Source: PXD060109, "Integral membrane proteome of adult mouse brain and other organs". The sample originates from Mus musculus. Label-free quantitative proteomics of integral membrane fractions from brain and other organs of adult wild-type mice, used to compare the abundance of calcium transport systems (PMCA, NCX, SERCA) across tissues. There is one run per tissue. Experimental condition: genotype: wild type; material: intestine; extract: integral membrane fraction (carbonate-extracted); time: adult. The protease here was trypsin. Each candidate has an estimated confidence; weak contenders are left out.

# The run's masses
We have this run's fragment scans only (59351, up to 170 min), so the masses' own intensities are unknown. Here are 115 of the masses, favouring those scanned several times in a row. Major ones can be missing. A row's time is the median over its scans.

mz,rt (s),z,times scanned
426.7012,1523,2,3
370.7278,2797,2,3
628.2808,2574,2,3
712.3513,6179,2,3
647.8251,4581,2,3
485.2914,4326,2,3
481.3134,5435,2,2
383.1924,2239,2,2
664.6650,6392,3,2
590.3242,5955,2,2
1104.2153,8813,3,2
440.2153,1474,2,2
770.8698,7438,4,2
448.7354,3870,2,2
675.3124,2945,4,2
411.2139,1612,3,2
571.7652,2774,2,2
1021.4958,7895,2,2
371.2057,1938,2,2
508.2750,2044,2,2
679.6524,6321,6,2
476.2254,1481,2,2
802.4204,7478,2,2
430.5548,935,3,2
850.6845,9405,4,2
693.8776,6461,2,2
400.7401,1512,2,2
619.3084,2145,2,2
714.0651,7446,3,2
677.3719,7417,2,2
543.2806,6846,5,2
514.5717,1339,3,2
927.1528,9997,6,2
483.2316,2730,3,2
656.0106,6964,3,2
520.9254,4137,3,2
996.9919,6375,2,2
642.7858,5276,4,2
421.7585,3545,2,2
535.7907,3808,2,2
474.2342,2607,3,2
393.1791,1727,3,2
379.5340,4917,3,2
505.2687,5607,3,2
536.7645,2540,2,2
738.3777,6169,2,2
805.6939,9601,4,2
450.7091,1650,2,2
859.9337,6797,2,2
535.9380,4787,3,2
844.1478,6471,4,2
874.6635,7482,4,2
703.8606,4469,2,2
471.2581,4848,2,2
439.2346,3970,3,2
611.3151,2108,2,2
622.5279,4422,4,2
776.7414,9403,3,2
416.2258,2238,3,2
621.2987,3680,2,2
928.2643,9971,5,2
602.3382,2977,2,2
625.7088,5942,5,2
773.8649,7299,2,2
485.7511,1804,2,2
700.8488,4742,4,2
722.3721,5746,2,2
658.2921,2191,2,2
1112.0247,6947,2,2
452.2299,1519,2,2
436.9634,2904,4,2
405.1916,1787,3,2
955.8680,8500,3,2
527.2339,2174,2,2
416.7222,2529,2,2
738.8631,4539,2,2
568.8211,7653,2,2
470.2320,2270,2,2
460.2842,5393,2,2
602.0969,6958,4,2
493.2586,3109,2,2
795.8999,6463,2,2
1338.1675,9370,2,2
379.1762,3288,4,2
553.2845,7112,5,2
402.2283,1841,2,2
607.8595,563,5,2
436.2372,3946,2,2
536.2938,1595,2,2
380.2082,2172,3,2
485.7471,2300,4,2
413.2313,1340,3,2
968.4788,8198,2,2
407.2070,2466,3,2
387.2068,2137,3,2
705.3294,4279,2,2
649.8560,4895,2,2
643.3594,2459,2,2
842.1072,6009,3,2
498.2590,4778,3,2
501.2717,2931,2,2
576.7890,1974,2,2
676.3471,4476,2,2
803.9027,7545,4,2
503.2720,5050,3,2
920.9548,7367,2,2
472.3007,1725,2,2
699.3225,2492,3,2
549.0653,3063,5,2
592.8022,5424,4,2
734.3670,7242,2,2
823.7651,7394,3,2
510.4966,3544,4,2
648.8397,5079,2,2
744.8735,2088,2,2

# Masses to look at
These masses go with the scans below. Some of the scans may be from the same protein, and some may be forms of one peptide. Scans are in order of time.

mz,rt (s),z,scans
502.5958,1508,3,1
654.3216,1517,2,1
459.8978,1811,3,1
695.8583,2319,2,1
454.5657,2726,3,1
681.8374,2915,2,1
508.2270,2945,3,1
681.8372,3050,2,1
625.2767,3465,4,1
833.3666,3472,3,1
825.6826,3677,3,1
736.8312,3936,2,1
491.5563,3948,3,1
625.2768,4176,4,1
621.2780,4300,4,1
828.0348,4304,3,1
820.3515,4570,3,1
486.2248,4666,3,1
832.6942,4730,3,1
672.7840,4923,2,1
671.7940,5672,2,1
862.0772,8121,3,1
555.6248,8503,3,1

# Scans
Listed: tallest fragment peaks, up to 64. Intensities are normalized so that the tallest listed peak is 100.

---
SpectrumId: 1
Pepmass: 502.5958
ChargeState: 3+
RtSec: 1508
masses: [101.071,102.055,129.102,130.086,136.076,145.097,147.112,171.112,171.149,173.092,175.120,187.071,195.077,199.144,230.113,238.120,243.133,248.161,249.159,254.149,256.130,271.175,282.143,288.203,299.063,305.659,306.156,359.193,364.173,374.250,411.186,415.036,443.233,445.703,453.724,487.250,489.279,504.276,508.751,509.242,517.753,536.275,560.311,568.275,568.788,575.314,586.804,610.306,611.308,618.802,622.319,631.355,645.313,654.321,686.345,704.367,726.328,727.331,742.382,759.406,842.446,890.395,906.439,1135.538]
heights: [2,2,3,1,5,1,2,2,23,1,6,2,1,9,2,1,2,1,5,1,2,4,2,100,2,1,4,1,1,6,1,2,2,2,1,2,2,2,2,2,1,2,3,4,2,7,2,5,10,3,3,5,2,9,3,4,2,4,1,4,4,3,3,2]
Putative peptide: VVATTQM(ox)QAADARK
Posterior probability: 0.99
From: Aminopeptidase N (Anpep, P97449)
Peak assignments:
| m/z | ion |
|---|---|
| 147.112 | y(1) |
| 374.250 | y(3) |
| 489.279 | y(4) |
| 560.311 | y(5) |
| 631.355 | y(6) |
| 759.406 | y(7) |
| 906.439 | y(8) |
| 453.724 | y(8)++ |
| 517.753 | y(9)++ |
| 1135.538 | y(10) |
| 568.275 | y(10)++ |
| 618.802 | y(11)++ |
| 654.321 | y(12)++ |
| 199.144 | b(2) |
| 129.102 | y(1)-H2O |
| 130.086 | y(1)-NH3 |
| 742.382 | y(7)-NH3 |
| 842.446 | y(8)-CH4SO |
| 508.751 | y(9)-H2O++ |
| 509.242 | y(9)-NH3++ |
| 536.275 | y(10)-CH4SO++ |
| 586.804 | y(11)-CH4SO++ |
| 622.319 | y(12)-CH4SO++ |
| 645.313 | y(12)-H2O++ |
| 171.149 | a(2) |
| 101.071 | immonium Q |

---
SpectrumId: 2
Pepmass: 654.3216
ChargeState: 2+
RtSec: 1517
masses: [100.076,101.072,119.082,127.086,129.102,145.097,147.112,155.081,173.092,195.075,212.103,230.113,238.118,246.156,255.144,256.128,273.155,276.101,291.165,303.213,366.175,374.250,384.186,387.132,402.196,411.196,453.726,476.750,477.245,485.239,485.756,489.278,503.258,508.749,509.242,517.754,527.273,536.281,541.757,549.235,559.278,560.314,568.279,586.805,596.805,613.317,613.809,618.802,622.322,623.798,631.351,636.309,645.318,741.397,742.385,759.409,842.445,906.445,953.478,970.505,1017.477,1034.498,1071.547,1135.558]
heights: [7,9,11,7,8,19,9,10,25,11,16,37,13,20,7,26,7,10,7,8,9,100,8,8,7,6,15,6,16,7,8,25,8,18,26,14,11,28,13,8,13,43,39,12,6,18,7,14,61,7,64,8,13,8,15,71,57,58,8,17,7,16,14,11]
Compared with scan 1, this peptide measures about 198.14 Da lighter. Recurring here: scan 1's y(6), y(7), y(8), y(8)++, y(9)++, y(10), y(10)++ and y(11)++.
Putative peptide: ATTQM(ox)QAADARK
Posterior probability: 0.99
From: Aminopeptidase N (Anpep, P97449)
Peak assignments:
| m/z | ion |
|---|---|
| 147.112 | y(1) |
| 303.213 | y(2) |
| 374.250 | y(3) |
| 489.278 | y(4) |
| 560.314 | y(5) |
| 631.351 | y(6) |
| 759.409 | y(7) |
| 906.445 | y(8) |
| 453.726 | y(8)++ |
| 1034.498 | y(9) |
| 517.754 | y(9)++ |
| 1135.558 | y(10) |
| 568.279 | y(10)++ |
| 618.802 | y(11)++ |
| 173.092 | b(2) |
| 402.196 | b(4) |
| 549.235 | b(5) |
| 129.102 | y(1)-H2O |
| 741.397 | y(7)-H2O |
| 742.385 | y(7)-NH3 |
| 842.445 | y(8)-CH4SO |
| 970.505 | y(9)-CH4SO |
| 1017.477 | y(9)-NH3 |
| 485.756 | y(9)-CH4SO++ |
| 508.749 | y(9)-H2O++ |
| 509.242 | y(9)-NH3++ |
| 1071.547 | y(10)-CH4SO |
| 536.281 | y(10)-CH4SO++ |
| 559.278 | y(10)-H2O++ |
| 586.805 | y(11)-CH4SO++ |
| 155.081 | b(2)-H2O |
| 256.128 | b(3)-H2O |
| 384.186 | b(4)-H2O |
| 145.097 | a(2) |
| 622.322 | parent-CH4SO++ |
| 645.318 | parent-H2O++ |
| 212.103 | int TQ-H2O |
| 230.113 | int TQ |
| 276.101 | int QM(ox) |
| 101.072 | immonium Q |

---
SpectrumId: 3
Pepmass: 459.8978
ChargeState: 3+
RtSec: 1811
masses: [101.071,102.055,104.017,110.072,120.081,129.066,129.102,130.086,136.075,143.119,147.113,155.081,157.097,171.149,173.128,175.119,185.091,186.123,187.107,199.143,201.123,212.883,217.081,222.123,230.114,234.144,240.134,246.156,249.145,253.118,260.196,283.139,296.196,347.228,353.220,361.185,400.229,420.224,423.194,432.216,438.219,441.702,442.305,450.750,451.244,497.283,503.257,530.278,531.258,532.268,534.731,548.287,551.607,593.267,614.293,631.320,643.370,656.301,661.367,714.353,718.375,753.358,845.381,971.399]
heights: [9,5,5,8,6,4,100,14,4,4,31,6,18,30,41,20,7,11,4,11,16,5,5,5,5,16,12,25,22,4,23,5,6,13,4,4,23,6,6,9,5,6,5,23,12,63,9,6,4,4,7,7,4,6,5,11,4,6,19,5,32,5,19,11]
Relative to scan 1, the neutral mass is about 128.09 Da lighter. Shared peaks include that scan's b(2). Shifted by that mass: that scan's y(3) to 246.156 (y(2) here), y(4) to 361.185 (y(3) here), y(5) to 432.216 (y(4) here), y(6) to 503.257 (y(5) here), y(7) to 631.320 (y(6) here).
Putative peptide: VVATTQM(ox)QAADAR
Posterior probability: 0.99
From: Aminopeptidase N (Anpep, P97449)
Peak assignments:
| m/z | ion |
|---|---|
| 175.119 | y(1) |
| 246.156 | y(2) |
| 361.185 | y(3) |
| 432.216 | y(4) |
| 503.257 | y(5) |
| 631.320 | y(6) |
| 199.143 | b(2) |
| 614.293 | y(6)-NH3 |
| 714.353 | y(7)-CH4SO |
| 353.220 | b(4)-H2O |
| 171.149 | a(2) |
| 101.071 | immonium Q |

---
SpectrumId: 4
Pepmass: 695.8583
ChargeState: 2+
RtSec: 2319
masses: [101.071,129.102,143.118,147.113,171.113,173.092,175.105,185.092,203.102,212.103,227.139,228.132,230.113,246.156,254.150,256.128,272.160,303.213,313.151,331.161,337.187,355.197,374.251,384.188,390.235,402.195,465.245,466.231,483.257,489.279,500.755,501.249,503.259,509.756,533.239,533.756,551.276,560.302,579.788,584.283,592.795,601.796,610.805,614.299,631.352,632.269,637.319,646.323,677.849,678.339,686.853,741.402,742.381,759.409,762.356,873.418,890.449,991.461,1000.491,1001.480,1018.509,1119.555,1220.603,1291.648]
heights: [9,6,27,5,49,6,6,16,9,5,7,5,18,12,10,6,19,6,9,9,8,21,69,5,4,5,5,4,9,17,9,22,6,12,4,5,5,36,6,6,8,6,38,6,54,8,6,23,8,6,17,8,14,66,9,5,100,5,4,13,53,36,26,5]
Compared with scan 2, the neutral mass is about 83.07 Da heavier. Recurring here: scan 2's y(1), y(2), y(3), y(4), y(6) and y(7).
Putative peptide: VATTQMQAADARK
Posterior probability: 0.99
From: Aminopeptidase N (Anpep, P97449)
Peak assignments:
| m/z | ion |
|---|---|
| 147.113 | y(1) |
| 303.213 | y(2) |
| 374.251 | y(3) |
| 489.279 | y(4) |
| 631.352 | y(6) |
| 759.409 | y(7) |
| 890.449 | y(8) |
| 1018.509 | y(9) |
| 509.756 | y(9)++ |
| 1119.555 | y(10) |
| 1220.603 | y(11) |
| 610.805 | y(11)++ |
| 1291.648 | y(12) |
| 646.323 | y(12)++ |
| 171.113 | b(2) |
| 272.160 | b(3) |
| 129.102 | y(1)-H2O |
| 741.402 | y(7)-H2O |
| 742.381 | y(7)-NH3 |
| 873.418 | y(8)-NH3 |
| 1000.491 | y(9)-H2O |
| 1001.480 | y(9)-NH3 |
| 500.755 | y(9)-H2O++ |
| 501.249 | y(9)-NH3++ |
| 551.276 | y(10)-H2O++ |
| 601.796 | y(11)-H2O++ |
| 637.319 | y(12)-H2O++ |
| 254.150 | b(3)-H2O |
| 355.197 | b(4)-H2O |
| 483.257 | b(5)-H2O |
| 614.299 | b(6)-H2O |
| 143.118 | a(2) |
| 686.853 | parent-H2O++ |
| 173.092 | int AT |
| 185.092 | int TT-H2O |
| 203.102 | int TT |
| 212.103 | int TQ-H2O |
| 230.113 | int TQ |
| 313.151 | int TTQ-H2O |
| 331.161 | int TTQ |
| 402.195 | int ATTQ |
| 101.071 | immonium Q |

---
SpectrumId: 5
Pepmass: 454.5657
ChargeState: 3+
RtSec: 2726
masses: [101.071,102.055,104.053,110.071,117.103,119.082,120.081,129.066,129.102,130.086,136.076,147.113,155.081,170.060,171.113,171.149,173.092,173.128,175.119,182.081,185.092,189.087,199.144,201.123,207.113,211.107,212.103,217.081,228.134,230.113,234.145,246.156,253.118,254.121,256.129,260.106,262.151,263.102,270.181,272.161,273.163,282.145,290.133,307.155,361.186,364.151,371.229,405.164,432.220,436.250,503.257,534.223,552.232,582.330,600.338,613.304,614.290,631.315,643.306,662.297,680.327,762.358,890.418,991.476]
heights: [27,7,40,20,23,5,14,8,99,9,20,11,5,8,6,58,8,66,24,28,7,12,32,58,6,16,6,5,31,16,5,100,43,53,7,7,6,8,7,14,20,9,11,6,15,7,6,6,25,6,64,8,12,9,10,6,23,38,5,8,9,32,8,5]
Against scan 3, the neutral mass is about 16.00 Da lighter. Recurring here: that scan's b(2), y(1), y(2), y(3), y(4), y(5) and y(6).
Putative peptide: VVATTQMQAADAR
Posterior probability: 0.99
From: Aminopeptidase N (Anpep, P97449)
Peak assignments:
| m/z | ion |
|---|---|
| 175.119 | y(1) |
| 246.156 | y(2) |
| 361.186 | y(3) |
| 432.220 | y(4) |
| 503.257 | y(5) |
| 631.315 | y(6) |
| 762.358 | y(7) |
| 890.418 | y(8) |
| 991.476 | y(9) |
| 199.144 | b(2) |
| 270.181 | b(3) |
| 371.229 | b(4) |
| 600.338 | b(6) |
| 613.304 | y(6)-H2O |
| 614.290 | y(6)-NH3 |
| 307.155 | y(6)-H2O++ |
| 582.330 | b(6)-H2O |
| 171.149 | a(2) |
| 272.161 | int VAT |
| 101.071 | immonium Q |
| 104.053 | immonium M |

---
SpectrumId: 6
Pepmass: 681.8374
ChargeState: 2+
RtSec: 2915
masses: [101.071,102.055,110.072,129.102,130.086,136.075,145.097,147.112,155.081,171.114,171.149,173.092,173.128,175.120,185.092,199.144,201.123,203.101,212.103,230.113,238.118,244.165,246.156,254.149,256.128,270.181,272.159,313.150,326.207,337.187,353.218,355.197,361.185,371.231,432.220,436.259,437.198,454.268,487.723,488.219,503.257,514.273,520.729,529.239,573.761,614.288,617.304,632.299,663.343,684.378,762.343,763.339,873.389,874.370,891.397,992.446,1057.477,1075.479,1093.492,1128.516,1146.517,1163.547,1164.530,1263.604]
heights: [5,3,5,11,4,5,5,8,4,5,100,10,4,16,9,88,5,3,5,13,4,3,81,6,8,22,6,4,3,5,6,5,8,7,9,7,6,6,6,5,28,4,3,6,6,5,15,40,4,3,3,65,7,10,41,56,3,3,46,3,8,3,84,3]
Relative to scan 5, the neutral mass is about 0.98 Da heavier. The peaks in common include scan 5's b(2), b(3), b(4), y(1), y(2), y(3), y(4) and y(5). Moved by the same mass: that scan's y(6) to 632.299, y(7) to 763.339, y(8) to 891.397, y(9) to 992.446.
Putative peptide: VVATTQMQ(deam)AADAR
Posterior probability: 0.99
From: Aminopeptidase N (Anpep, P97449)
Peak assignments:
| m/z | ion |
|---|---|
| 175.120 | y(1) |
| 246.156 | y(2) |
| 361.185 | y(3) |
| 432.220 | y(4) |
| 503.257 | y(5) |
| 632.299 | y(6) |
| 763.339 | y(7) |
| 891.397 | y(8) |
| 992.446 | y(9) |
| 1093.492 | y(10) |
| 1164.530 | y(11) |
| 1263.604 | y(12) |
| 199.144 | b(2) |
| 270.181 | b(3) |
| 371.231 | b(4) |
| 614.288 | y(6)-H2O |
| 873.389 | y(8)-H2O |
| 874.370 | y(8)-NH3 |
| 437.198 | y(8)-H2O++ |
| 487.723 | y(9)-H2O++ |
| 1075.479 | y(10)-H2O |
| 1146.517 | y(11)-H2O |
| 573.761 | y(11)-H2O++ |
| 353.218 | b(4)-H2O |
| 454.268 | b(5)-H2O |
| 171.149 | a(2) |
| 145.097 | int AT-CO |
| 155.081 | int AT-H2O |
| 171.114 | int VA |
| 173.092 | int AT |
| 185.092 | int TT-H2O |
| 203.101 | int TT |
| 212.103 | int TQ-H2O |
| 230.113 | int TQ |
| 254.149 | int VAT-H2O |
| 272.159 | int VAT |
| 101.071 | immonium Q |

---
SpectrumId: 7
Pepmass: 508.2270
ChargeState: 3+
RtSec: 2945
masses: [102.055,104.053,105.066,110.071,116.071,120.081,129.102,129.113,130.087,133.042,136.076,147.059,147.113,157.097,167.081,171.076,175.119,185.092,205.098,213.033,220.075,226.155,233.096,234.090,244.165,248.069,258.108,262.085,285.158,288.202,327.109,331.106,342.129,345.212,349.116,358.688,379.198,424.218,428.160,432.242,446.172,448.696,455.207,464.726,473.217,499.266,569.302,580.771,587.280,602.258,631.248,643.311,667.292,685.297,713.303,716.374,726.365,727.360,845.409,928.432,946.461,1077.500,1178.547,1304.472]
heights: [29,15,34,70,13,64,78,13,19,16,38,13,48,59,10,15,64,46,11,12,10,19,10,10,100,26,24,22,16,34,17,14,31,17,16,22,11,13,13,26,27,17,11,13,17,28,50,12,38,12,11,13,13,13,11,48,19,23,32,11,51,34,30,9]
Putative peptide: PSC(cam)TMTEFHSTPK
Posterior probability: 0.99
From: Aminopeptidase N (Anpep, P97449)
Peak assignments:
| m/z | ion |
|---|---|
| 147.113 | y(1) |
| 244.165 | y(2) |
| 345.212 | y(3) |
| 432.242 | y(4) |
| 569.302 | y(5) |
| 285.158 | y(5)++ |
| 716.374 | y(6) |
| 358.688 | y(6)++ |
| 845.409 | y(7) |
| 946.461 | y(8) |
| 1077.500 | y(9) |
| 1178.547 | y(10) |
| 713.303 | y(12)++ |
| 185.092 | b(2) |
| 446.172 | b(4) |
| 129.102 | y(1)-H2O |
| 130.087 | y(1)-NH3 |
| 226.155 | y(2)-H2O |
| 464.726 | y(8)-H2O++ |
| 580.771 | y(10)-H2O++ |
| 167.081 | b(2)-H2O |
| 327.109 | b(3)-H2O |
| 428.160 | b(4)-H2O |
| 631.248 | b(11)-H2O++ |
| 157.097 | a(2) |
| 205.098 | int TM-CO |
| 220.075 | int SC(cam)-CO |
| 233.096 | int TM |
| 234.090 | int C(cam)T-CO |
| 248.069 | int SC(cam) |
| 262.085 | int C(cam)T |
| 331.106 | int SC(cam)T-H2O |
| 349.116 | int SC(cam)T |
| 102.055 | immonium E |
| 104.053 | immonium M |
| 110.071 | immonium H |
| 120.081 | immonium F |
| 133.042 | immonium C(cam) |

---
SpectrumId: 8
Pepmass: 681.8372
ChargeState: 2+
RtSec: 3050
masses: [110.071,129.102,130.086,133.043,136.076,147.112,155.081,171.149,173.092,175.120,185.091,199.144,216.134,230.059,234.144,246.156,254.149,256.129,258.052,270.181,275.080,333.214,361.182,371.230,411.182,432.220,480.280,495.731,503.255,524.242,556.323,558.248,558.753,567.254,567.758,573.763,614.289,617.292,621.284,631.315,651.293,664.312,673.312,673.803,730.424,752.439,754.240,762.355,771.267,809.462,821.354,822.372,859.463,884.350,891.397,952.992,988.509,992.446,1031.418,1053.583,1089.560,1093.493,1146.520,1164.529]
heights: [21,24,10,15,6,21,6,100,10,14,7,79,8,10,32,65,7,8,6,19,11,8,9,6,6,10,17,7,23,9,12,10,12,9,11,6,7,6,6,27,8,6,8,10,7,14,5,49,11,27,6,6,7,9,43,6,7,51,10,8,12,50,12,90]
Same precursor as scan 6, but 2 min later. A modification may sit on another residue here, which would move the fragments between the two sites. The peaks in common include scan 6's y(2), y(3), y(4), y(5), y(8), y(9), y(10) and y(11).
Putative peptide: VVATTQ(deam)MQAADAR
Posterior probability: 0.99
From: Aminopeptidase N (Anpep, P97449)
Peak assignments:
| m/z | ion |
|---|---|
| 175.120 | y(1) |
| 246.156 | y(2) |
| 361.182 | y(3) |
| 432.220 | y(4) |
| 503.255 | y(5) |
| 631.315 | y(6) |
| 762.355 | y(7) |
| 891.397 | y(8) |
| 992.446 | y(9) |
| 1093.493 | y(10) |
| 1164.529 | y(11) |
| 199.144 | b(2) |
| 270.181 | b(3) |
| 371.230 | b(4) |
| 614.289 | y(6)-NH3 |
| 1146.520 | y(11)-H2O |
| 573.763 | y(11)-H2O++ |
| 171.149 | a(2) |
| 155.081 | int AT-H2O |
| 173.092 | int AT |

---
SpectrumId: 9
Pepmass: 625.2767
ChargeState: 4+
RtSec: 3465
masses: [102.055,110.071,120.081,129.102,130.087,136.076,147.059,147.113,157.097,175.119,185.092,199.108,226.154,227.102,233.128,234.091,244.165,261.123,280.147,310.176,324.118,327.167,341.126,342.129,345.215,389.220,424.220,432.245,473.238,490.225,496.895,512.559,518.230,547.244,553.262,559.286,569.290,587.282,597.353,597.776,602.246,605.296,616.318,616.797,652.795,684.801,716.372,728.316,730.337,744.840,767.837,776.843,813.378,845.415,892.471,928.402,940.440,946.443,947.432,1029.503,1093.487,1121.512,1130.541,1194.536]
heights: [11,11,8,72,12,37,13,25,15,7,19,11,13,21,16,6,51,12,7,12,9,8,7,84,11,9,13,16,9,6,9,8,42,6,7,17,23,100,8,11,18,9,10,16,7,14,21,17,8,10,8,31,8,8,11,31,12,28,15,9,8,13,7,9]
Compared with scan 7, the neutral mass is about 975.42 Da heavier. Shared peaks include scan 7's y(1), y(2), y(3), y(4), y(6) and y(7).
Putative peptide: ESKPYPEDPSC(pam)TM(ox)TEFHSTPK
Posterior probability: 0.90
From: Aminopeptidase N (Anpep, P97449)
Peak assignments:
| m/z | ion |
|---|---|
| 147.113 | y(1) |
| 244.165 | y(2) |
| 345.215 | y(3) |
| 432.245 | y(4) |
| 716.372 | y(6) |
| 845.415 | y(7) |
| 1194.536 | y(10) |
| 597.776 | y(10)++ |
| 684.801 | y(11)++ |
| 728.316 | y(12)++ |
| 776.843 | y(13)++ |
| 518.230 | y(13)+++ |
| 605.296 | b(5) |
| 129.102 | y(1)-H2O |
| 130.087 | y(1)-NH3 |
| 226.154 | y(2)-H2O |
| 1029.503 | y(9)-CH4SO |
| 1130.541 | y(10)-CH4SO |
| 744.840 | y(13)-CH4SO++ |
| 767.837 | y(13)-H2O++ |
| 327.167 | b(3)-H2O |
| 424.220 | b(4)-H2O |
| 587.282 | b(5)-H2O |
| 813.378 | b(7)-H2O |
| 928.402 | b(8)-H2O |
| 102.055 | a(1) |
| 157.097 | int PS-CO |
| 185.092 | int PS |
| 199.108 | int TP |
| 227.102 | int PE |
| 233.128 | int PY-CO |
| 261.123 | int PY |
| 324.118 | int PED-H2O |
| 342.129 | int PED |
| 389.220 | int KPY |
| 602.246 | int PYPED |
| 110.071 | immonium H |
| 120.081 | immonium F |
| 136.076 | immonium Y |

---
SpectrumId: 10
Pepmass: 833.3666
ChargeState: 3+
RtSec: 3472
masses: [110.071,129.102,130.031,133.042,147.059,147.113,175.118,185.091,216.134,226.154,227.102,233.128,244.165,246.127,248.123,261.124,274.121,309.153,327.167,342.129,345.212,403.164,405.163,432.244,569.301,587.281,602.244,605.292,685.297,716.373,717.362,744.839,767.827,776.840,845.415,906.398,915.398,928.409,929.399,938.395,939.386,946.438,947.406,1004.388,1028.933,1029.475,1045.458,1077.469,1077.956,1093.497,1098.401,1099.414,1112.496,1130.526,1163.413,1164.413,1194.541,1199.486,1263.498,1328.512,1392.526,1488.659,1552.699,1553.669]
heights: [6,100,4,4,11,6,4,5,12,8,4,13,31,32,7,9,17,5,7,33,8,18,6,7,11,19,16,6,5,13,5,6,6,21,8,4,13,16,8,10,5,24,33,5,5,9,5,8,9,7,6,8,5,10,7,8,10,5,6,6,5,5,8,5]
Same neutral mass as scan 9, at another charge and at about the same time. The peaks in common include that scan's y(1), y(2), y(3), y(4), y(6), y(7), y(10) and y(13)++.
Putative peptide: ESKPYPEDPSC(pam)TM(ox)TEFHSTPK
Posterior probability: 0.75
From: Aminopeptidase N (Anpep, P97449), if the peptide is right
Peak assignments:
| m/z | ion |
|---|---|
| 147.113 | y(1) |
| 244.165 | y(2) |
| 345.212 | y(3) |
| 432.244 | y(4) |
| 569.301 | y(5) |
| 716.373 | y(6) |
| 845.415 | y(7) |
| 1093.497 | y(9) |
| 1194.541 | y(10) |
| 776.840 | y(13)++ |
| 947.406 | y(16)++ |
| 1028.933 | y(17)++ |
| 1077.469 | y(18)++ |
| 605.292 | b(5) |
| 129.102 | y(1)-H2O |
| 226.154 | y(2)-H2O |
| 744.839 | y(13)-CH4SO++ |
| 915.398 | y(16)-CH4SO++ |
| 938.395 | y(16)-H2O++ |
| 1045.458 | y(18)-CH4SO++ |
| 327.167 | b(3)-H2O |
| 587.281 | b(5)-H2O |
| 928.409 | b(8)-H2O |
| 1112.496 | b(10)-H2O |
| 342.129 | int PED |
| 602.244 | int PYPED |
| 110.071 | immonium H |

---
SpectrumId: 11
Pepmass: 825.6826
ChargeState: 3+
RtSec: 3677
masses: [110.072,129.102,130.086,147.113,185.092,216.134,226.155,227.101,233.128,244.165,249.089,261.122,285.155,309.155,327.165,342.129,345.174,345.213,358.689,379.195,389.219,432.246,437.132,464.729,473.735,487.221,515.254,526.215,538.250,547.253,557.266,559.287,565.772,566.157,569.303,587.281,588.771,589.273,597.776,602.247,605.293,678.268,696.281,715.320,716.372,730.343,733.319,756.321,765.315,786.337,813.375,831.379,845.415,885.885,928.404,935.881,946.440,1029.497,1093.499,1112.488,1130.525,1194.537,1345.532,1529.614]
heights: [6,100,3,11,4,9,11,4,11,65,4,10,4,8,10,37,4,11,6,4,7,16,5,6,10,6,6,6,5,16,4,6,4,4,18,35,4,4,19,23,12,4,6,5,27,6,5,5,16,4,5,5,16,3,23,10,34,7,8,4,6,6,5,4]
Compared with scan 9, this peptide measures about 23.05 Da lighter. Shared peaks include scan 9's y(1), y(2), y(3), y(4), y(6), y(7), y(10) and y(10)++. Shifted by that mass, divided by the ion's charge: that scan's y(13)++ to 765.315.
Putative peptide: ESKPYPEDPSC(triox)TM(ox)TEFHSTPK
Posterior probability: 0.90
From: Aminopeptidase N (Anpep, P97449)
Peak assignments:
| m/z | ion |
|---|---|
| 147.113 | y(1) |
| 244.165 | y(2) |
| 345.213 | y(3) |
| 432.246 | y(4) |
| 569.303 | y(5) |
| 285.155 | y(5)++ |
| 716.372 | y(6) |
| 358.689 | y(6)++ |
| 845.415 | y(7) |
| 473.735 | y(8)++ |
| 1093.499 | y(9) |
| 547.253 | y(9)++ |
| 1194.537 | y(10) |
| 597.776 | y(10)++ |
| 1345.532 | y(11) |
| 1529.614 | y(13) |
| 765.315 | y(13)++ |
| 935.881 | y(16)++ |
| 345.174 | b(3) |
| 605.293 | b(5) |
| 831.379 | b(7) |
| 129.102 | y(1)-H2O |
| 130.086 | y(1)-NH3 |
| 226.155 | y(2)-H2O |
| 464.729 | y(8)-H2O++ |
| 1029.497 | y(9)-CH4SO |
| 515.254 | y(9)-CH4SO++ |
| 538.250 | y(9)-H2O++ |
| 588.771 | y(10)-H2O++ |
| 733.319 | y(13)-CH4SO++ |
| 327.165 | b(3)-H2O |
| 587.281 | b(5)-H2O |
| 813.375 | b(7)-H2O |
| 928.404 | b(8)-H2O |
| 1112.488 | b(10)-H2O |
| 185.092 | int PS |
| 216.134 | int SK |
| 227.101 | int PE |
| 233.128 | int PY-CO |
| 249.089 | int TM(ox) |
| 261.122 | int PY |
| 342.129 | int PED |
| 389.219 | int KPY |
| 437.132 | int PSC(triox)T |
| 487.221 | int PYPE |
| 526.215 | int PEDPS |
| 602.247 | int PYPED |
| 110.072 | immonium H |
| 589.273 | y(10)-H2O++ iso1 |

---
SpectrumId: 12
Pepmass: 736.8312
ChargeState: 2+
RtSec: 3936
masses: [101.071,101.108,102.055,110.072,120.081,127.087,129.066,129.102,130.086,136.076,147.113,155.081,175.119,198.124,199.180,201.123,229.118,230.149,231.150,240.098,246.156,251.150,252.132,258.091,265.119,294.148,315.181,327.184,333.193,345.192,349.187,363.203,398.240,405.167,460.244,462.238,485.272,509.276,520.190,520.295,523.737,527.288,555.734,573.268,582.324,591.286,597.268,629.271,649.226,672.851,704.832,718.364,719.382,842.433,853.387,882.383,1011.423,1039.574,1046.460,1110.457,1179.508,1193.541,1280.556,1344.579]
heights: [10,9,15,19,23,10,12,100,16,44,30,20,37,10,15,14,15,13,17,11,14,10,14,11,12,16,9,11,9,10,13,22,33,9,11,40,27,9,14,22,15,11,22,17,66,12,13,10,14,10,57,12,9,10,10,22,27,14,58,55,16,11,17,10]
Putative peptide: KSFPC(cam)FDEPAM(ox)K
Posterior probability: 0.99
From: Aminopeptidase N (Anpep, P97449)
Peak assignments:
| m/z | ion |
|---|---|
| 147.113 | y(1) |
| 294.148 | y(2) |
| 462.238 | y(4) |
| 591.286 | y(5) |
| 853.387 | y(7) |
| 1110.457 | y(9) |
| 555.734 | y(9)++ |
| 629.271 | y(10)++ |
| 1344.579 | y(11) |
| 363.203 | b(3) |
| 882.383 | b(7) |
| 1011.423 | b(8) |
| 1179.508 | b(10) |
| 129.102 | y(1)-H2O |
| 130.086 | y(1)-NH3 |
| 230.149 | y(2)-CH4SO |
| 398.240 | y(4)-CH4SO |
| 573.268 | y(5)-H2O |
| 1046.460 | y(9)-CH4SO |
| 523.737 | y(9)-CH4SO++ |
| 597.268 | y(10)-CH4SO++ |
| 1280.556 | y(11)-CH4SO |
| 198.124 | b(2)-H2O |
| 345.192 | b(3)-H2O |
| 101.108 | a(1) |
| 704.832 | parent-CH4SO++ |
| 520.190 | int PC(cam)FD |
| 649.226 | int PC(cam)FDE |
| 102.055 | immonium E |
| 120.081 | immonium F |

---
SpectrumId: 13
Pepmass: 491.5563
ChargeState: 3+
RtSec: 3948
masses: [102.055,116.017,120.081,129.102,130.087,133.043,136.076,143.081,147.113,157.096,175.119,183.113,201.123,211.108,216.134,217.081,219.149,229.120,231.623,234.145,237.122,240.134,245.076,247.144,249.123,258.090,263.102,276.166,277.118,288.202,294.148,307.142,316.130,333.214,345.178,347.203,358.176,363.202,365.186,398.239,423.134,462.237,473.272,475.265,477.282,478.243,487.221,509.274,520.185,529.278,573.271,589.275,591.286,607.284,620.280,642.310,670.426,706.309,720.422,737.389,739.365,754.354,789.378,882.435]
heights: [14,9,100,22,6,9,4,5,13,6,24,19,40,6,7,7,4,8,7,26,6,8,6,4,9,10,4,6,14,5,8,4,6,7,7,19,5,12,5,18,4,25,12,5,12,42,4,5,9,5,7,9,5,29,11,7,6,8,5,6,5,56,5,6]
Same neutral mass as scan 12, at another charge and at about the same time. Shared peaks include that scan's b(3), y(1), y(2), y(4) and y(5).
Putative peptide: KSFPC(cam)FDEPAM(ox)K
Posterior probability: 0.99
From: Aminopeptidase N (Anpep, P97449)
Peak assignments:
| m/z | ion |
|---|---|
| 147.113 | y(1) |
| 294.148 | y(2) |
| 365.186 | y(3) |
| 462.237 | y(4) |
| 231.623 | y(4)++ |
| 591.286 | y(5) |
| 706.309 | y(6) |
| 216.134 | b(2) |
| 363.202 | b(3) |
| 620.280 | b(5) |
| 129.102 | y(1)-H2O |
| 130.087 | y(1)-NH3 |
| 277.118 | y(2)-NH3 |
| 398.239 | y(4)-CH4SO |
| 573.271 | y(5)-H2O |
| 642.310 | y(6)-CH4SO |
| 789.378 | y(7)-CH4SO |
| 316.130 | int PAM(ox) |
| 423.134 | int C(cam)FD |
| 520.185 | int PC(cam)FD |
| 102.055 | immonium E |
| 120.081 | immonium F |
| 133.043 | immonium C(cam) |

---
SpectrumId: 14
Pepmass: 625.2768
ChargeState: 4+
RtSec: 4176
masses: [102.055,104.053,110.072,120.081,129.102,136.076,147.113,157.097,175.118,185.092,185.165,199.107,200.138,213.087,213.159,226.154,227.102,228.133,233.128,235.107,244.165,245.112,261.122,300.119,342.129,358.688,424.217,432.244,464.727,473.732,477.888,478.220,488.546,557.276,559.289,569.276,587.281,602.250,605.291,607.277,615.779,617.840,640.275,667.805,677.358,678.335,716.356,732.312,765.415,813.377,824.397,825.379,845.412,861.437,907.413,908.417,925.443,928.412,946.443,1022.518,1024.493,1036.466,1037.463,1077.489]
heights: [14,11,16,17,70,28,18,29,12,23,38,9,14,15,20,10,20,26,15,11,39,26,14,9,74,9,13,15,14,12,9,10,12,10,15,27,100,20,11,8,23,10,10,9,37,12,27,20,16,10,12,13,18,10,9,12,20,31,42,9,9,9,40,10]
Putative peptide: ESKPYPED(me)PSC(cam)TM(ox)TEFHSTPK
Posterior probability: 0.30
From: Aminopeptidase N (Anpep, P97449), if the peptide is right
Peak assignments:
| m/z | ion |
|---|---|
| 147.113 | y(1) |
| 244.165 | y(2) |
| 432.244 | y(4) |
| 358.688 | y(6)++ |
| 845.412 | y(7) |
| 473.732 | y(8)++ |
| 605.291 | b(5) |
| 129.102 | y(1)-H2O |
| 226.154 | y(2)-H2O |
| 464.727 | y(8)-H2O++ |
| 424.217 | b(4)-H2O |
| 587.281 | b(5)-H2O |
| 813.377 | b(7)-H2O |
| 102.055 | a(1) |
| 104.053 | immonium M |
| 110.072 | immonium H |
| 120.081 | immonium F |
| 136.076 | immonium Y |

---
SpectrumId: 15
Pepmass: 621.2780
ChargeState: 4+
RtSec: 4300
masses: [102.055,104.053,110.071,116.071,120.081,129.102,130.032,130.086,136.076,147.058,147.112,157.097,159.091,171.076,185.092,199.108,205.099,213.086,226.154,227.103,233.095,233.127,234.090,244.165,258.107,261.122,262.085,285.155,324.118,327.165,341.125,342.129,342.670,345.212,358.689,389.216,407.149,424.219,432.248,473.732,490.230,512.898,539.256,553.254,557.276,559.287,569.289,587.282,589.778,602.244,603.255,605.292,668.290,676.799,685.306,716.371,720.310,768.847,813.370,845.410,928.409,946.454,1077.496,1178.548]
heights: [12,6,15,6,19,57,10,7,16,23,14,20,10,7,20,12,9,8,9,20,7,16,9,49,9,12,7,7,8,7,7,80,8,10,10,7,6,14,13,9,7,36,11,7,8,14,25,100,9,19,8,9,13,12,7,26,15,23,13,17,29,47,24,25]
Compared with scan 9, the neutral mass is about 15.99 Da lighter. The peaks in common include scan 9's b(5), y(1), y(2), y(3), y(4), y(6) and y(7). Shifted by that mass, divided by the ion's charge: scan 9's y(10) to 1178.548, y(10)++ to 589.778, y(11)++ to 676.799, y(12)++ to 720.310, y(13)++ to 768.847.
Putative peptide: ESKPYPEDPSC(pam)TMTEFHSTPK
Posterior probability: 0.90
From: Aminopeptidase N (Anpep, P97449)
Peak assignments:
| m/z | ion |
|---|---|
| 147.112 | y(1) |
| 244.165 | y(2) |
| 345.212 | y(3) |
| 432.248 | y(4) |
| 285.155 | y(5)++ |
| 716.371 | y(6) |
| 358.689 | y(6)++ |
| 845.410 | y(7) |
| 946.454 | y(8) |
| 473.732 | y(8)++ |
| 1077.496 | y(9) |
| 539.256 | y(9)++ |
| 1178.548 | y(10) |
| 589.778 | y(10)++ |
| 676.799 | y(11)++ |
| 720.310 | y(12)++ |
| 768.847 | y(13)++ |
| 512.898 | y(13)+++ |
| 605.292 | b(5) |
| 129.102 | y(1)-H2O |
| 130.086 | y(1)-NH3 |
| 226.154 | y(2)-H2O |
| 668.290 | y(11)-NH3++ |
| 327.165 | b(3)-H2O |
| 424.219 | b(4)-H2O |
| 587.282 | b(5)-H2O |
| 342.670 | b(6)-H2O++ |
| 813.370 | b(7)-H2O |
| 928.409 | b(8)-H2O |
| 102.055 | a(1) |
| 157.097 | int PS-CO |
| 185.092 | int PS |
| 199.108 | int TP |
| 205.099 | int TM-CO |
| 213.086 | int DP |
| 227.103 | int PE |
| 233.095 | int TM |
| 233.127 | int PY-CO |
| 234.090 | int SC(pam)-CO |
| 261.122 | int PY |
| 262.085 | int SC(pam) |
| 324.118 | int PED-H2O |
| 342.129 | int PED |
| 389.216 | int KPY |
| 602.244 | int PYPED |
| 104.053 | immonium M |
| 110.071 | immonium H |
| 120.081 | immonium F |
| 136.076 | immonium Y |

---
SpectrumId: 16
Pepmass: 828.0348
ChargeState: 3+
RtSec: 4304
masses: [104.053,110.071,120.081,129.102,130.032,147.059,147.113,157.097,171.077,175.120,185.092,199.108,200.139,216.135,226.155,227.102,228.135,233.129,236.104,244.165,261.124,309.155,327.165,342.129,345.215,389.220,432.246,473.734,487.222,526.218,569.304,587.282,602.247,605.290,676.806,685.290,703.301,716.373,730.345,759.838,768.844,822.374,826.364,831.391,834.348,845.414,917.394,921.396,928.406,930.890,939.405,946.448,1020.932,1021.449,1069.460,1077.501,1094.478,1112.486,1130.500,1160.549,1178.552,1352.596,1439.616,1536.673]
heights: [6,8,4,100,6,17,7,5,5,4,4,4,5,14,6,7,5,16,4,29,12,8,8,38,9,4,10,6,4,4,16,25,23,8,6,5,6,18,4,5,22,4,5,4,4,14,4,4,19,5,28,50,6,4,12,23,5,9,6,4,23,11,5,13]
The same neutral mass as scan 15, at another charge and at about the same time. The peaks in common include scan 15's y(4), y(6), y(7), y(8)++, y(9), y(10), y(11)++ and y(13)++.
Putative peptide: ESKPYPEDPSC(pam)TMTEFHSTPK
Posterior probability: 0.90
From: Aminopeptidase N (Anpep, P97449)
Peak assignments:
| m/z | ion |
|---|---|
| 147.113 | y(1) |
| 244.165 | y(2) |
| 345.215 | y(3) |
| 432.246 | y(4) |
| 569.304 | y(5) |
| 716.373 | y(6) |
| 845.414 | y(7) |
| 473.734 | y(8)++ |
| 1077.501 | y(9) |
| 1178.552 | y(10) |
| 1352.596 | y(11) |
| 676.806 | y(11)++ |
| 1439.616 | y(12) |
| 1536.673 | y(13) |
| 768.844 | y(13)++ |
| 826.364 | y(14)++ |
| 939.405 | y(16)++ |
| 1020.932 | y(17)++ |
| 605.290 | b(5) |
| 831.391 | b(7) |
| 1130.500 | b(10) |
| 703.301 | b(12)++ |
| 129.102 | y(1)-H2O |
| 226.155 | y(2)-H2O |
| 1160.549 | y(10)-H2O |
| 759.838 | y(13)-H2O++ |
| 930.890 | y(16)-NH3++ |
| 327.165 | b(3)-H2O |
| 587.282 | b(5)-H2O |
| 928.406 | b(8)-H2O |
| 1112.486 | b(10)-H2O |
| 157.097 | int PS-CO |
| 185.092 | int PS |
| 199.108 | int TP |
| 216.135 | int SK |
| 227.102 | int PE |
| 233.129 | int PY-CO |
| 261.124 | int PY |
| 342.129 | int PED |
| 389.220 | int KPY |
| 487.222 | int PYPE |
| 526.218 | int PEDPS |
| 602.247 | int PYPED |
| 104.053 | immonium M |
| 110.071 | immonium H |
| 120.081 | immonium F |

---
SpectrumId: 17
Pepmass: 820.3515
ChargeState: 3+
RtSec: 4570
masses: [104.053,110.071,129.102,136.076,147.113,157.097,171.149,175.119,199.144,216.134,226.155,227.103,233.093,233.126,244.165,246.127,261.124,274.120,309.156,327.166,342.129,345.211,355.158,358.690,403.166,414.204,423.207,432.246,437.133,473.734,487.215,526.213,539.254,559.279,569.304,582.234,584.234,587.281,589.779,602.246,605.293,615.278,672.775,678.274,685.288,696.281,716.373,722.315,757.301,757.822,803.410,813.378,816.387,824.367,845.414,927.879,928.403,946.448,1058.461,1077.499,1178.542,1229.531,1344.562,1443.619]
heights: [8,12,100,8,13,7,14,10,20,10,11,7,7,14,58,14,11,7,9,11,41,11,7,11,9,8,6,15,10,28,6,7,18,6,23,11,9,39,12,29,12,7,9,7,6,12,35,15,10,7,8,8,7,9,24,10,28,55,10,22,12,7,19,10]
Against scan 11, this peptide measures about 15.99 Da lighter. Shared peaks include that scan's y(2), y(3), y(4), y(5), y(6), y(6)++, y(7) and y(8)++. Moved by the same mass, divided by the ion's charge: that scan's y(9) to 1077.499, y(9)++ to 539.254, y(10) to 1178.542, y(10)++ to 589.779, y(16)++ to 927.879.
Putative peptide: ESKPYPEDPSC(triox)TMTEFHSTPK
Posterior probability: 0.85
From: Aminopeptidase N (Anpep, P97449)
Peak assignments:
| m/z | ion |
|---|---|
| 147.113 | y(1) |
| 244.165 | y(2) |
| 345.211 | y(3) |
| 432.246 | y(4) |
| 569.304 | y(5) |
| 716.373 | y(6) |
| 358.690 | y(6)++ |
| 845.414 | y(7) |
| 423.207 | y(7)++ |
| 473.734 | y(8)++ |
| 1077.499 | y(9) |
| 539.254 | y(9)++ |
| 1178.542 | y(10) |
| 589.779 | y(10)++ |
| 927.879 | y(16)++ |
| 605.293 | b(5) |
| 757.301 | b(13)++ |
| 129.102 | y(1)-H2O |
| 226.155 | y(2)-H2O |
| 414.204 | y(7)-H2O++ |
| 327.166 | b(3)-H2O |
| 587.281 | b(5)-H2O |
| 813.378 | b(7)-H2O |
| 928.403 | b(8)-H2O |
| 216.134 | int SK |
| 227.103 | int PE |
| 233.093 | int TM |
| 233.126 | int PY-CO |
| 261.124 | int PY |
| 342.129 | int PED |
| 437.133 | int PSC(triox)T |
| 487.215 | int PYPE |
| 526.213 | int PEDPS |
| 602.246 | int PYPED |
| 104.053 | immonium M |
| 110.071 | immonium H |
| 136.076 | immonium Y |

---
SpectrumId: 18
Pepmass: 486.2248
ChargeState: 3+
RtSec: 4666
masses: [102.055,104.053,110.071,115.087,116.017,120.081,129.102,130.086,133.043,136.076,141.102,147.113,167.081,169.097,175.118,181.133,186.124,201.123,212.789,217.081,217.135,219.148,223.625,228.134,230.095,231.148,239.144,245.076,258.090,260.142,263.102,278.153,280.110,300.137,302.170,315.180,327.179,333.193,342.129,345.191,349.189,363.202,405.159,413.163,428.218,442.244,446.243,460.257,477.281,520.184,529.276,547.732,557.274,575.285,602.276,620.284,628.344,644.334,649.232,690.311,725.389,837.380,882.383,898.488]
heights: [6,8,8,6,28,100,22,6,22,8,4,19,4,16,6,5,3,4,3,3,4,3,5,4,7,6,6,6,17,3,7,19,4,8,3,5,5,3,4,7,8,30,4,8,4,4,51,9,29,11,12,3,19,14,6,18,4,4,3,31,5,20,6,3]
Relative to scan 13, this peptide measures about 15.99 Da lighter. The peaks in common include that scan's b(3), b(5) and y(1). Shifted by that mass, divided by the ion's charge: that scan's y(2) to 278.153, y(3) to 349.189, y(4) to 446.243, y(4)++ to 223.625, y(5) to 575.285.
Putative peptide: KSFPC(cam)FDEPAMK
Posterior probability: 0.99
From: Aminopeptidase N (Anpep, P97449)
Peak assignments:
| m/z | ion |
|---|---|
| 147.113 | y(1) |
| 278.153 | y(2) |
| 349.189 | y(3) |
| 446.243 | y(4) |
| 223.625 | y(4)++ |
| 575.285 | y(5) |
| 690.311 | y(6) |
| 837.380 | y(7) |
| 547.732 | y(9)++ |
| 363.202 | b(3) |
| 460.257 | b(4) |
| 620.284 | b(5) |
| 882.383 | b(7) |
| 129.102 | y(1)-H2O |
| 130.086 | y(1)-NH3 |
| 260.142 | y(2)-H2O |
| 557.274 | y(5)-H2O |
| 345.191 | b(3)-H2O |
| 442.244 | b(4)-H2O |
| 602.276 | b(5)-H2O |
| 141.102 | int PA-CO |
| 169.097 | int PA |
| 217.081 | int DE-CO |
| 230.095 | int PC(cam)-CO |
| 245.076 | int DE |
| 258.090 | int PC(cam) |
| 263.102 | int FD |
| 300.137 | int PAM |
| 342.129 | int DEP |
| 405.159 | int FPC(cam) |
| 413.163 | int DEPA |
| 520.184 | int PC(cam)FD |
| 649.232 | int PC(cam)FDE |
| 102.055 | immonium E |
| 104.053 | immonium M |
| 120.081 | immonium F |
| 133.043 | immonium C(cam) |

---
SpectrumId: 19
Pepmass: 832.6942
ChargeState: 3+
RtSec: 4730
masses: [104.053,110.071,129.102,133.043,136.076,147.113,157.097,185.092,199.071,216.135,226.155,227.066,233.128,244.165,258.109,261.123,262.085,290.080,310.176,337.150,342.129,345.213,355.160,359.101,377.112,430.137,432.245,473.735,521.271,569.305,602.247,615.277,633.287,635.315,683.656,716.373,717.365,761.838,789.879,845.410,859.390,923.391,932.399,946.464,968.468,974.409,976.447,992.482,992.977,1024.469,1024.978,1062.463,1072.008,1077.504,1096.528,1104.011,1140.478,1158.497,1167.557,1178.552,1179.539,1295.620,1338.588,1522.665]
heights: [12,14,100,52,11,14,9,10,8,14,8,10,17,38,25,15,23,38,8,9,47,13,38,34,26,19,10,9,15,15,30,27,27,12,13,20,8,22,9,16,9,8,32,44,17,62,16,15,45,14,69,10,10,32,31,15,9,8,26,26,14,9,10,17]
Putative peptide: (fo)-ESKPYPEDPSC(cam)TMTEFHSTPK
Posterior probability: 0.45
Could also be: ES(fo)KPYPEDPSC(cam)TMTEFHSTPK, probability 0.40
The fragments leave the site open.
From: Aminopeptidase N (Anpep, P97449)
Peak assignments (first sequence):
| m/z | ion |
|---|---|
| 147.113 | y(1) |
| 244.165 | y(2) |
| 345.213 | y(3) |
| 432.245 | y(4) |
| 569.305 | y(5) |
| 716.373 | y(6) |
| 845.410 | y(7) |
| 946.464 | y(8) |
| 473.735 | y(8)++ |
| 1077.504 | y(9) |
| 1178.552 | y(10) |
| 1338.588 | y(11) |
| 1522.665 | y(13) |
| 761.838 | y(13)++ |
| 932.399 | y(16)++ |
| 1062.463 | y(18)++ |
| 633.287 | b(5) |
| 859.390 | b(7) |
| 974.409 | b(8) |
| 1158.497 | b(10) |
| 129.102 | y(1)-H2O |
| 226.155 | y(2)-H2O |
| 923.391 | y(16)-H2O++ |
| 227.066 | b(2)-H2O |
| 355.160 | b(3)-H2O |
| 615.277 | b(5)-H2O |
| 1140.478 | b(10)-H2O |
| 157.097 | int PS-CO |
| 185.092 | int PS |
| 216.135 | int SK |
| 233.128 | int PY-CO |
| 261.123 | int PY |
| 262.085 | int C(cam)T |
| 342.129 | int PED |
| 602.247 | int PYPED |
| 104.053 | immonium M |
| 110.071 | immonium H |
| 133.043 | immonium C(cam) |
| 136.076 | immonium Y |

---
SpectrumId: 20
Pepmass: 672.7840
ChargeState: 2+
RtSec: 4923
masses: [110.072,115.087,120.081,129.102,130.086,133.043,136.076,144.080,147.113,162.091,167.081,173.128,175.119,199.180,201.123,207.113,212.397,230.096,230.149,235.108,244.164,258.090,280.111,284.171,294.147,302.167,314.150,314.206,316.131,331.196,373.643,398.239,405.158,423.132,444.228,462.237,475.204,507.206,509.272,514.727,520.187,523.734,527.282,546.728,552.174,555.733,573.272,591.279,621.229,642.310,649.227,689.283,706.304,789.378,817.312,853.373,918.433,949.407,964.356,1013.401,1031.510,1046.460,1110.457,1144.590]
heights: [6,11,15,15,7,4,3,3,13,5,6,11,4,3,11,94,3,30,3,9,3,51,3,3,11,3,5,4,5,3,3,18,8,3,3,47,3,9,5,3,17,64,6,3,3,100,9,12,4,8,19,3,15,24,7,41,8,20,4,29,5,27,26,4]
Relative to scan 13, the neutral mass is about 128.09 Da lighter. The peaks in common include scan 13's y(1), y(2), y(4), y(5) and y(6). Shifted by that mass: scan 13's b(3) to 235.108 (b(2) here).
Putative peptide: SFPC(cam)FDEPAM(ox)K
Posterior probability: 0.99
From: Aminopeptidase N (Anpep, P97449)
Peak assignments:
| m/z | ion |
|---|---|
| 147.113 | y(1) |
| 294.147 | y(2) |
| 462.237 | y(4) |
| 591.279 | y(5) |
| 706.304 | y(6) |
| 853.373 | y(7) |
| 1013.401 | y(8) |
| 507.206 | y(8)++ |
| 1110.457 | y(9) |
| 555.733 | y(9)++ |
| 235.108 | b(2) |
| 129.102 | y(1)-H2O |
| 130.086 | y(1)-NH3 |
| 230.149 | y(2)-CH4SO |
| 398.239 | y(4)-CH4SO |
| 444.228 | y(4)-H2O |
| 527.282 | y(5)-CH4SO |
| 573.272 | y(5)-H2O |
| 642.310 | y(6)-CH4SO |
| 689.283 | y(6)-NH3 |
| 789.378 | y(7)-CH4SO |
| 949.407 | y(8)-CH4SO |
| 475.204 | y(8)-CH4SO++ |
| 1046.460 | y(9)-CH4SO |
| 523.734 | y(9)-CH4SO++ |
| 546.728 | y(9)-H2O++ |
| 314.150 | b(3)-H2O |
| 207.113 | a(2) |
| 230.096 | int PC(cam)-CO |
| 258.090 | int PC(cam) |
| 316.131 | int PAM(ox) |
| 405.158 | int FPC(cam) |
| 423.132 | int C(cam)FD |
| 520.187 | int PC(cam)FD |
| 552.174 | int C(cam)FDE |
| 649.227 | int PC(cam)FDE |
| 120.081 | immonium F |
| 133.043 | immonium C(cam) |
Probable second peptide in the scan: TVIIEQSWGSPK, 2+, precursor 672.86. Ions: b(2) 201.123, y(2) 244.164, b(3) 314.206, y(3) 331.196, y(8) 918.433, y(9) 1031.510, y(10) 1144.590

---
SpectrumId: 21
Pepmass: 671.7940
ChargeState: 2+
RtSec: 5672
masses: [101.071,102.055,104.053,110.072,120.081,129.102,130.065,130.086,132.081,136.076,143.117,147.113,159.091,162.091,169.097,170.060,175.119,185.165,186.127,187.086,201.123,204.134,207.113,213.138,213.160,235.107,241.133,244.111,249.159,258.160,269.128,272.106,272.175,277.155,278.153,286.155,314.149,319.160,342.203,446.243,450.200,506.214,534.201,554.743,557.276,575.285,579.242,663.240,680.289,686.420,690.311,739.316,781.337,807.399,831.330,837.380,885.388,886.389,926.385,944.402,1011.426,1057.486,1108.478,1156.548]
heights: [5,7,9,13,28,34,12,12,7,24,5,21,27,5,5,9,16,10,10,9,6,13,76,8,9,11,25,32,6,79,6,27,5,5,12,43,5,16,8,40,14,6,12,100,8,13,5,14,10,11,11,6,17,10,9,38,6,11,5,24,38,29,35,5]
Against scan 20, this peptide measures about 1.98 Da lighter. Recurring here: that scan's b(2) and y(1). Shifted by that mass, divided by the ion's charge: that scan's y(8) to 1011.426, y(9) to 1108.478, y(9)++ to 554.743.
Putative peptide: SFPC(pam)FDEPAMK
Posterior probability: 0.90
From: Aminopeptidase N (Anpep, P97449)
Peak assignments:
| m/z | ion |
|---|---|
| 147.113 | y(1) |
| 278.153 | y(2) |
| 446.243 | y(4) |
| 575.285 | y(5) |
| 690.311 | y(6) |
| 837.380 | y(7) |
| 1011.426 | y(8) |
| 1108.478 | y(9) |
| 554.743 | y(9)++ |
| 235.107 | b(2) |
| 129.102 | y(1)-H2O |
| 130.086 | y(1)-NH3 |
| 557.276 | y(5)-H2O |
| 314.149 | b(3)-H2O |
| 207.113 | a(2) |
| 169.097 | int PA |
| 244.111 | int PC(pam)-CO |
| 272.106 | int PC(pam) |
| 534.201 | int PC(pam)FD |
| 663.240 | int PC(pam)FDE |
| 102.055 | immonium E |
| 104.053 | immonium M |
| 120.081 | immonium F |

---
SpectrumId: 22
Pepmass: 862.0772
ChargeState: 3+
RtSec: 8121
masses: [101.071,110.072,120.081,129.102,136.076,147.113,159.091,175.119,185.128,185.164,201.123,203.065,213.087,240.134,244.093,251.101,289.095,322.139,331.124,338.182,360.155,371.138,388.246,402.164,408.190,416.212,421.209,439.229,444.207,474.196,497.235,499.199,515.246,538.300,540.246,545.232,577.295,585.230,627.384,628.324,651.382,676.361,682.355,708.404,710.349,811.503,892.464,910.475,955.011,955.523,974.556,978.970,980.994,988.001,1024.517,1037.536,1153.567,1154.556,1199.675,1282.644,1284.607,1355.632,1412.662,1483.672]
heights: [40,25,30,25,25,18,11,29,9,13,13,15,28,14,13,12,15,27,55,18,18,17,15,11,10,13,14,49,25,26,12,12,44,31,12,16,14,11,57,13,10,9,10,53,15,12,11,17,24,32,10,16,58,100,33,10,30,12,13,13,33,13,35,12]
Putative peptide: SDQIALPDFNAGAMENW(ox)GLVTYR
Posterior probability: 0.99
From: Aminopeptidase N (Anpep, P97449)
Peak assignments:
| m/z | ion |
|---|---|
| 175.119 | y(1) |
| 338.182 | y(2) |
| 439.229 | y(3) |
| 538.300 | y(4) |
| 651.382 | y(5) |
| 708.404 | y(6) |
| 910.475 | y(7) |
| 1024.517 | y(8) |
| 1153.567 | y(9) |
| 1284.607 | y(10) |
| 1355.632 | y(11) |
| 1412.662 | y(12) |
| 203.065 | b(2) |
| 331.124 | b(3) |
| 444.207 | b(4) |
| 515.246 | b(5) |
| 628.324 | b(6) |
| 892.464 | y(7)-H2O |
| 497.235 | b(5)-H2O |
| 1154.556 | b(11)-H2O |
| 416.212 | a(4) |
| 185.128 | int IA |
| 201.123 | int VT |
| 213.087 | int PD |
| 244.093 | int DQ |
| 360.155 | int PDF |
| 474.196 | int PDFN |
| 545.232 | int PDFNA |
| 101.071 | immonium Q |
| 120.081 | immonium F |
| 136.076 | immonium Y |
| 159.091 | immonium W |
Probable second peptide in the scan: SYAVVGVPPDVMGIGPAYAIPAALQK, 3+, precursor 862.13. Ions: y(1) 147.113, b(2) 251.101, b(3) 322.139, b(4) 421.209, b(6) 577.295, y(6) 627.384, b(7) 676.361, y(8) 811.503, y(12) 1199.675

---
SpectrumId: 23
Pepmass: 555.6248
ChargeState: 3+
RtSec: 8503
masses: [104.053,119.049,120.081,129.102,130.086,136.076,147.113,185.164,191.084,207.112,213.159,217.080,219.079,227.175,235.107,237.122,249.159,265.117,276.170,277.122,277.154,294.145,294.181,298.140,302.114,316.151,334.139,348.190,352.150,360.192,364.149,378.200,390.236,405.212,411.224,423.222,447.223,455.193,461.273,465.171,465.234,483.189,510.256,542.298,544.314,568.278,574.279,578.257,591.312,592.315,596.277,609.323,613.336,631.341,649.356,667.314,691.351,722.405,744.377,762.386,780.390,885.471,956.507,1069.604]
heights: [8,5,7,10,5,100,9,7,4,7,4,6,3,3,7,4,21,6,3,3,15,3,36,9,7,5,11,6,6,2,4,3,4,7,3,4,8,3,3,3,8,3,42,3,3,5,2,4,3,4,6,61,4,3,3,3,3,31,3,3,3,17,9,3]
Putative peptide: MSTYLLAYIVSEFK
Posterior probability: 0.99
From: Aminopeptidase N (Anpep, P97449)
Peak assignments:
| m/z | ion |
|---|---|
| 147.113 | y(1) |
| 294.181 | y(2) |
| 423.222 | y(3) |
| 510.256 | y(4) |
| 609.323 | y(5) |
| 722.405 | y(6) |
| 885.471 | y(7) |
| 956.507 | y(8) |
| 219.079 | b(2) |
| 483.189 | b(4) |
| 596.277 | b(5) |
| 780.390 | b(7) |
| 129.102 | y(1)-H2O |
| 130.086 | y(1)-NH3 |
| 276.170 | y(2)-H2O |
| 277.154 | y(2)-NH3 |
| 405.212 | y(3)-H2O |
| 591.312 | y(5)-H2O |
| 302.114 | b(3)-H2O |
| 578.257 | b(5)-H2O |
| 691.351 | b(6)-H2O |
| 762.386 | b(7)-H2O |
| 191.084 | a(2) |
| 455.193 | a(4) |
| 568.278 | a(5) |
| 185.164 | int IV-CO |
| 207.112 | int AY-CO |
| 213.159 | int IV |
| 217.080 | int SE |
| 227.175 | int LL |
| 235.107 | int AY |
| 237.122 | int TY-CO |
| 265.117 | int TY |
| 298.140 | int VSE-H2O |
| 316.151 | int VSE |
| 334.139 | int STY-H2O |
| 348.190 | int LAY |
| 352.150 | int STY |
| 360.192 | int TYL-H2O |
| 364.149 | int SEF |
| 378.200 | int TYL |
| 390.236 | int YLL |
| 461.273 | int YLLA |
| 465.234 | int STYL |
| 104.053 | immonium M |
| 120.081 | immonium F |
| 136.076 | immonium Y |

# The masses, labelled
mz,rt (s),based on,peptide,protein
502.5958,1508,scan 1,VVATTQM(ox)QAADARK,Anpep
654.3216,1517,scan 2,ATTQM(ox)QAADARK,Anpep
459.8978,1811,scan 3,VVATTQM(ox)QAADAR,Anpep
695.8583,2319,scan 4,VATTQMQAADARK,Anpep
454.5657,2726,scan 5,VVATTQMQAADAR,Anpep
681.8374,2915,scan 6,VVATTQMQ(deam)AADAR,Anpep
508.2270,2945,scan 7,PSC(cam)TMTEFHSTPK,Anpep
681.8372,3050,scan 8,VVATTQ(deam)MQAADAR,Anpep
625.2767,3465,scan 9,ESKPYPEDPSC(pam)TM(ox)TEFHSTPK,Anpep
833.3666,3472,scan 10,ESKPYPEDPSC(pam)TM(ox)TEFHSTPK (uncertain),"Anpep, if the peptide is right"
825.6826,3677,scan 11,ESKPYPEDPSC(triox)TM(ox)TEFHSTPK,Anpep
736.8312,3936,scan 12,KSFPC(cam)FDEPAM(ox)K,Anpep
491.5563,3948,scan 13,KSFPC(cam)FDEPAM(ox)K,Anpep
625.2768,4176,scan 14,ESKPYPED(me)PSC(cam)TM(ox)TEFHSTPK (only a guess),"Anpep, if the peptide is right"
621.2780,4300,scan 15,ESKPYPEDPSC(pam)TMTEFHSTPK,Anpep
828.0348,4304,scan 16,ESKPYPEDPSC(pam)TMTEFHSTPK,Anpep
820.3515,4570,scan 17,ESKPYPEDPSC(triox)TMTEFHSTPK,Anpep
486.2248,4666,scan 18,KSFPC(cam)FDEPAMK,Anpep
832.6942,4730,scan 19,(fo)-ESKPYPEDPSC(cam)TMTEFHSTPK (site uncertain),Anpep
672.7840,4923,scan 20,SFPC(cam)FDEPAM(ox)K,Anpep
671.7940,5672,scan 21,SFPC(pam)FDEPAMK,Anpep
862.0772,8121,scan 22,SDQIALPDFNAGAMENW(ox)GLVTYR,Anpep
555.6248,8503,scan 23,MSTYLLAYIVSEFK,Anpep

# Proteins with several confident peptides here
- Scans 1, 2, 3, 4, 5, 6, 7, 8, 9, 11, 12, 13, 15, 16, 17, 18, 19, 20, 21, 22 and 23: 10 peptides of Aminopeptidase N (Anpep, P97449). These scans cover residues 206-230, 253-287 and 340-362 of its 966 residues. Scans 10 and 14 may belong here too.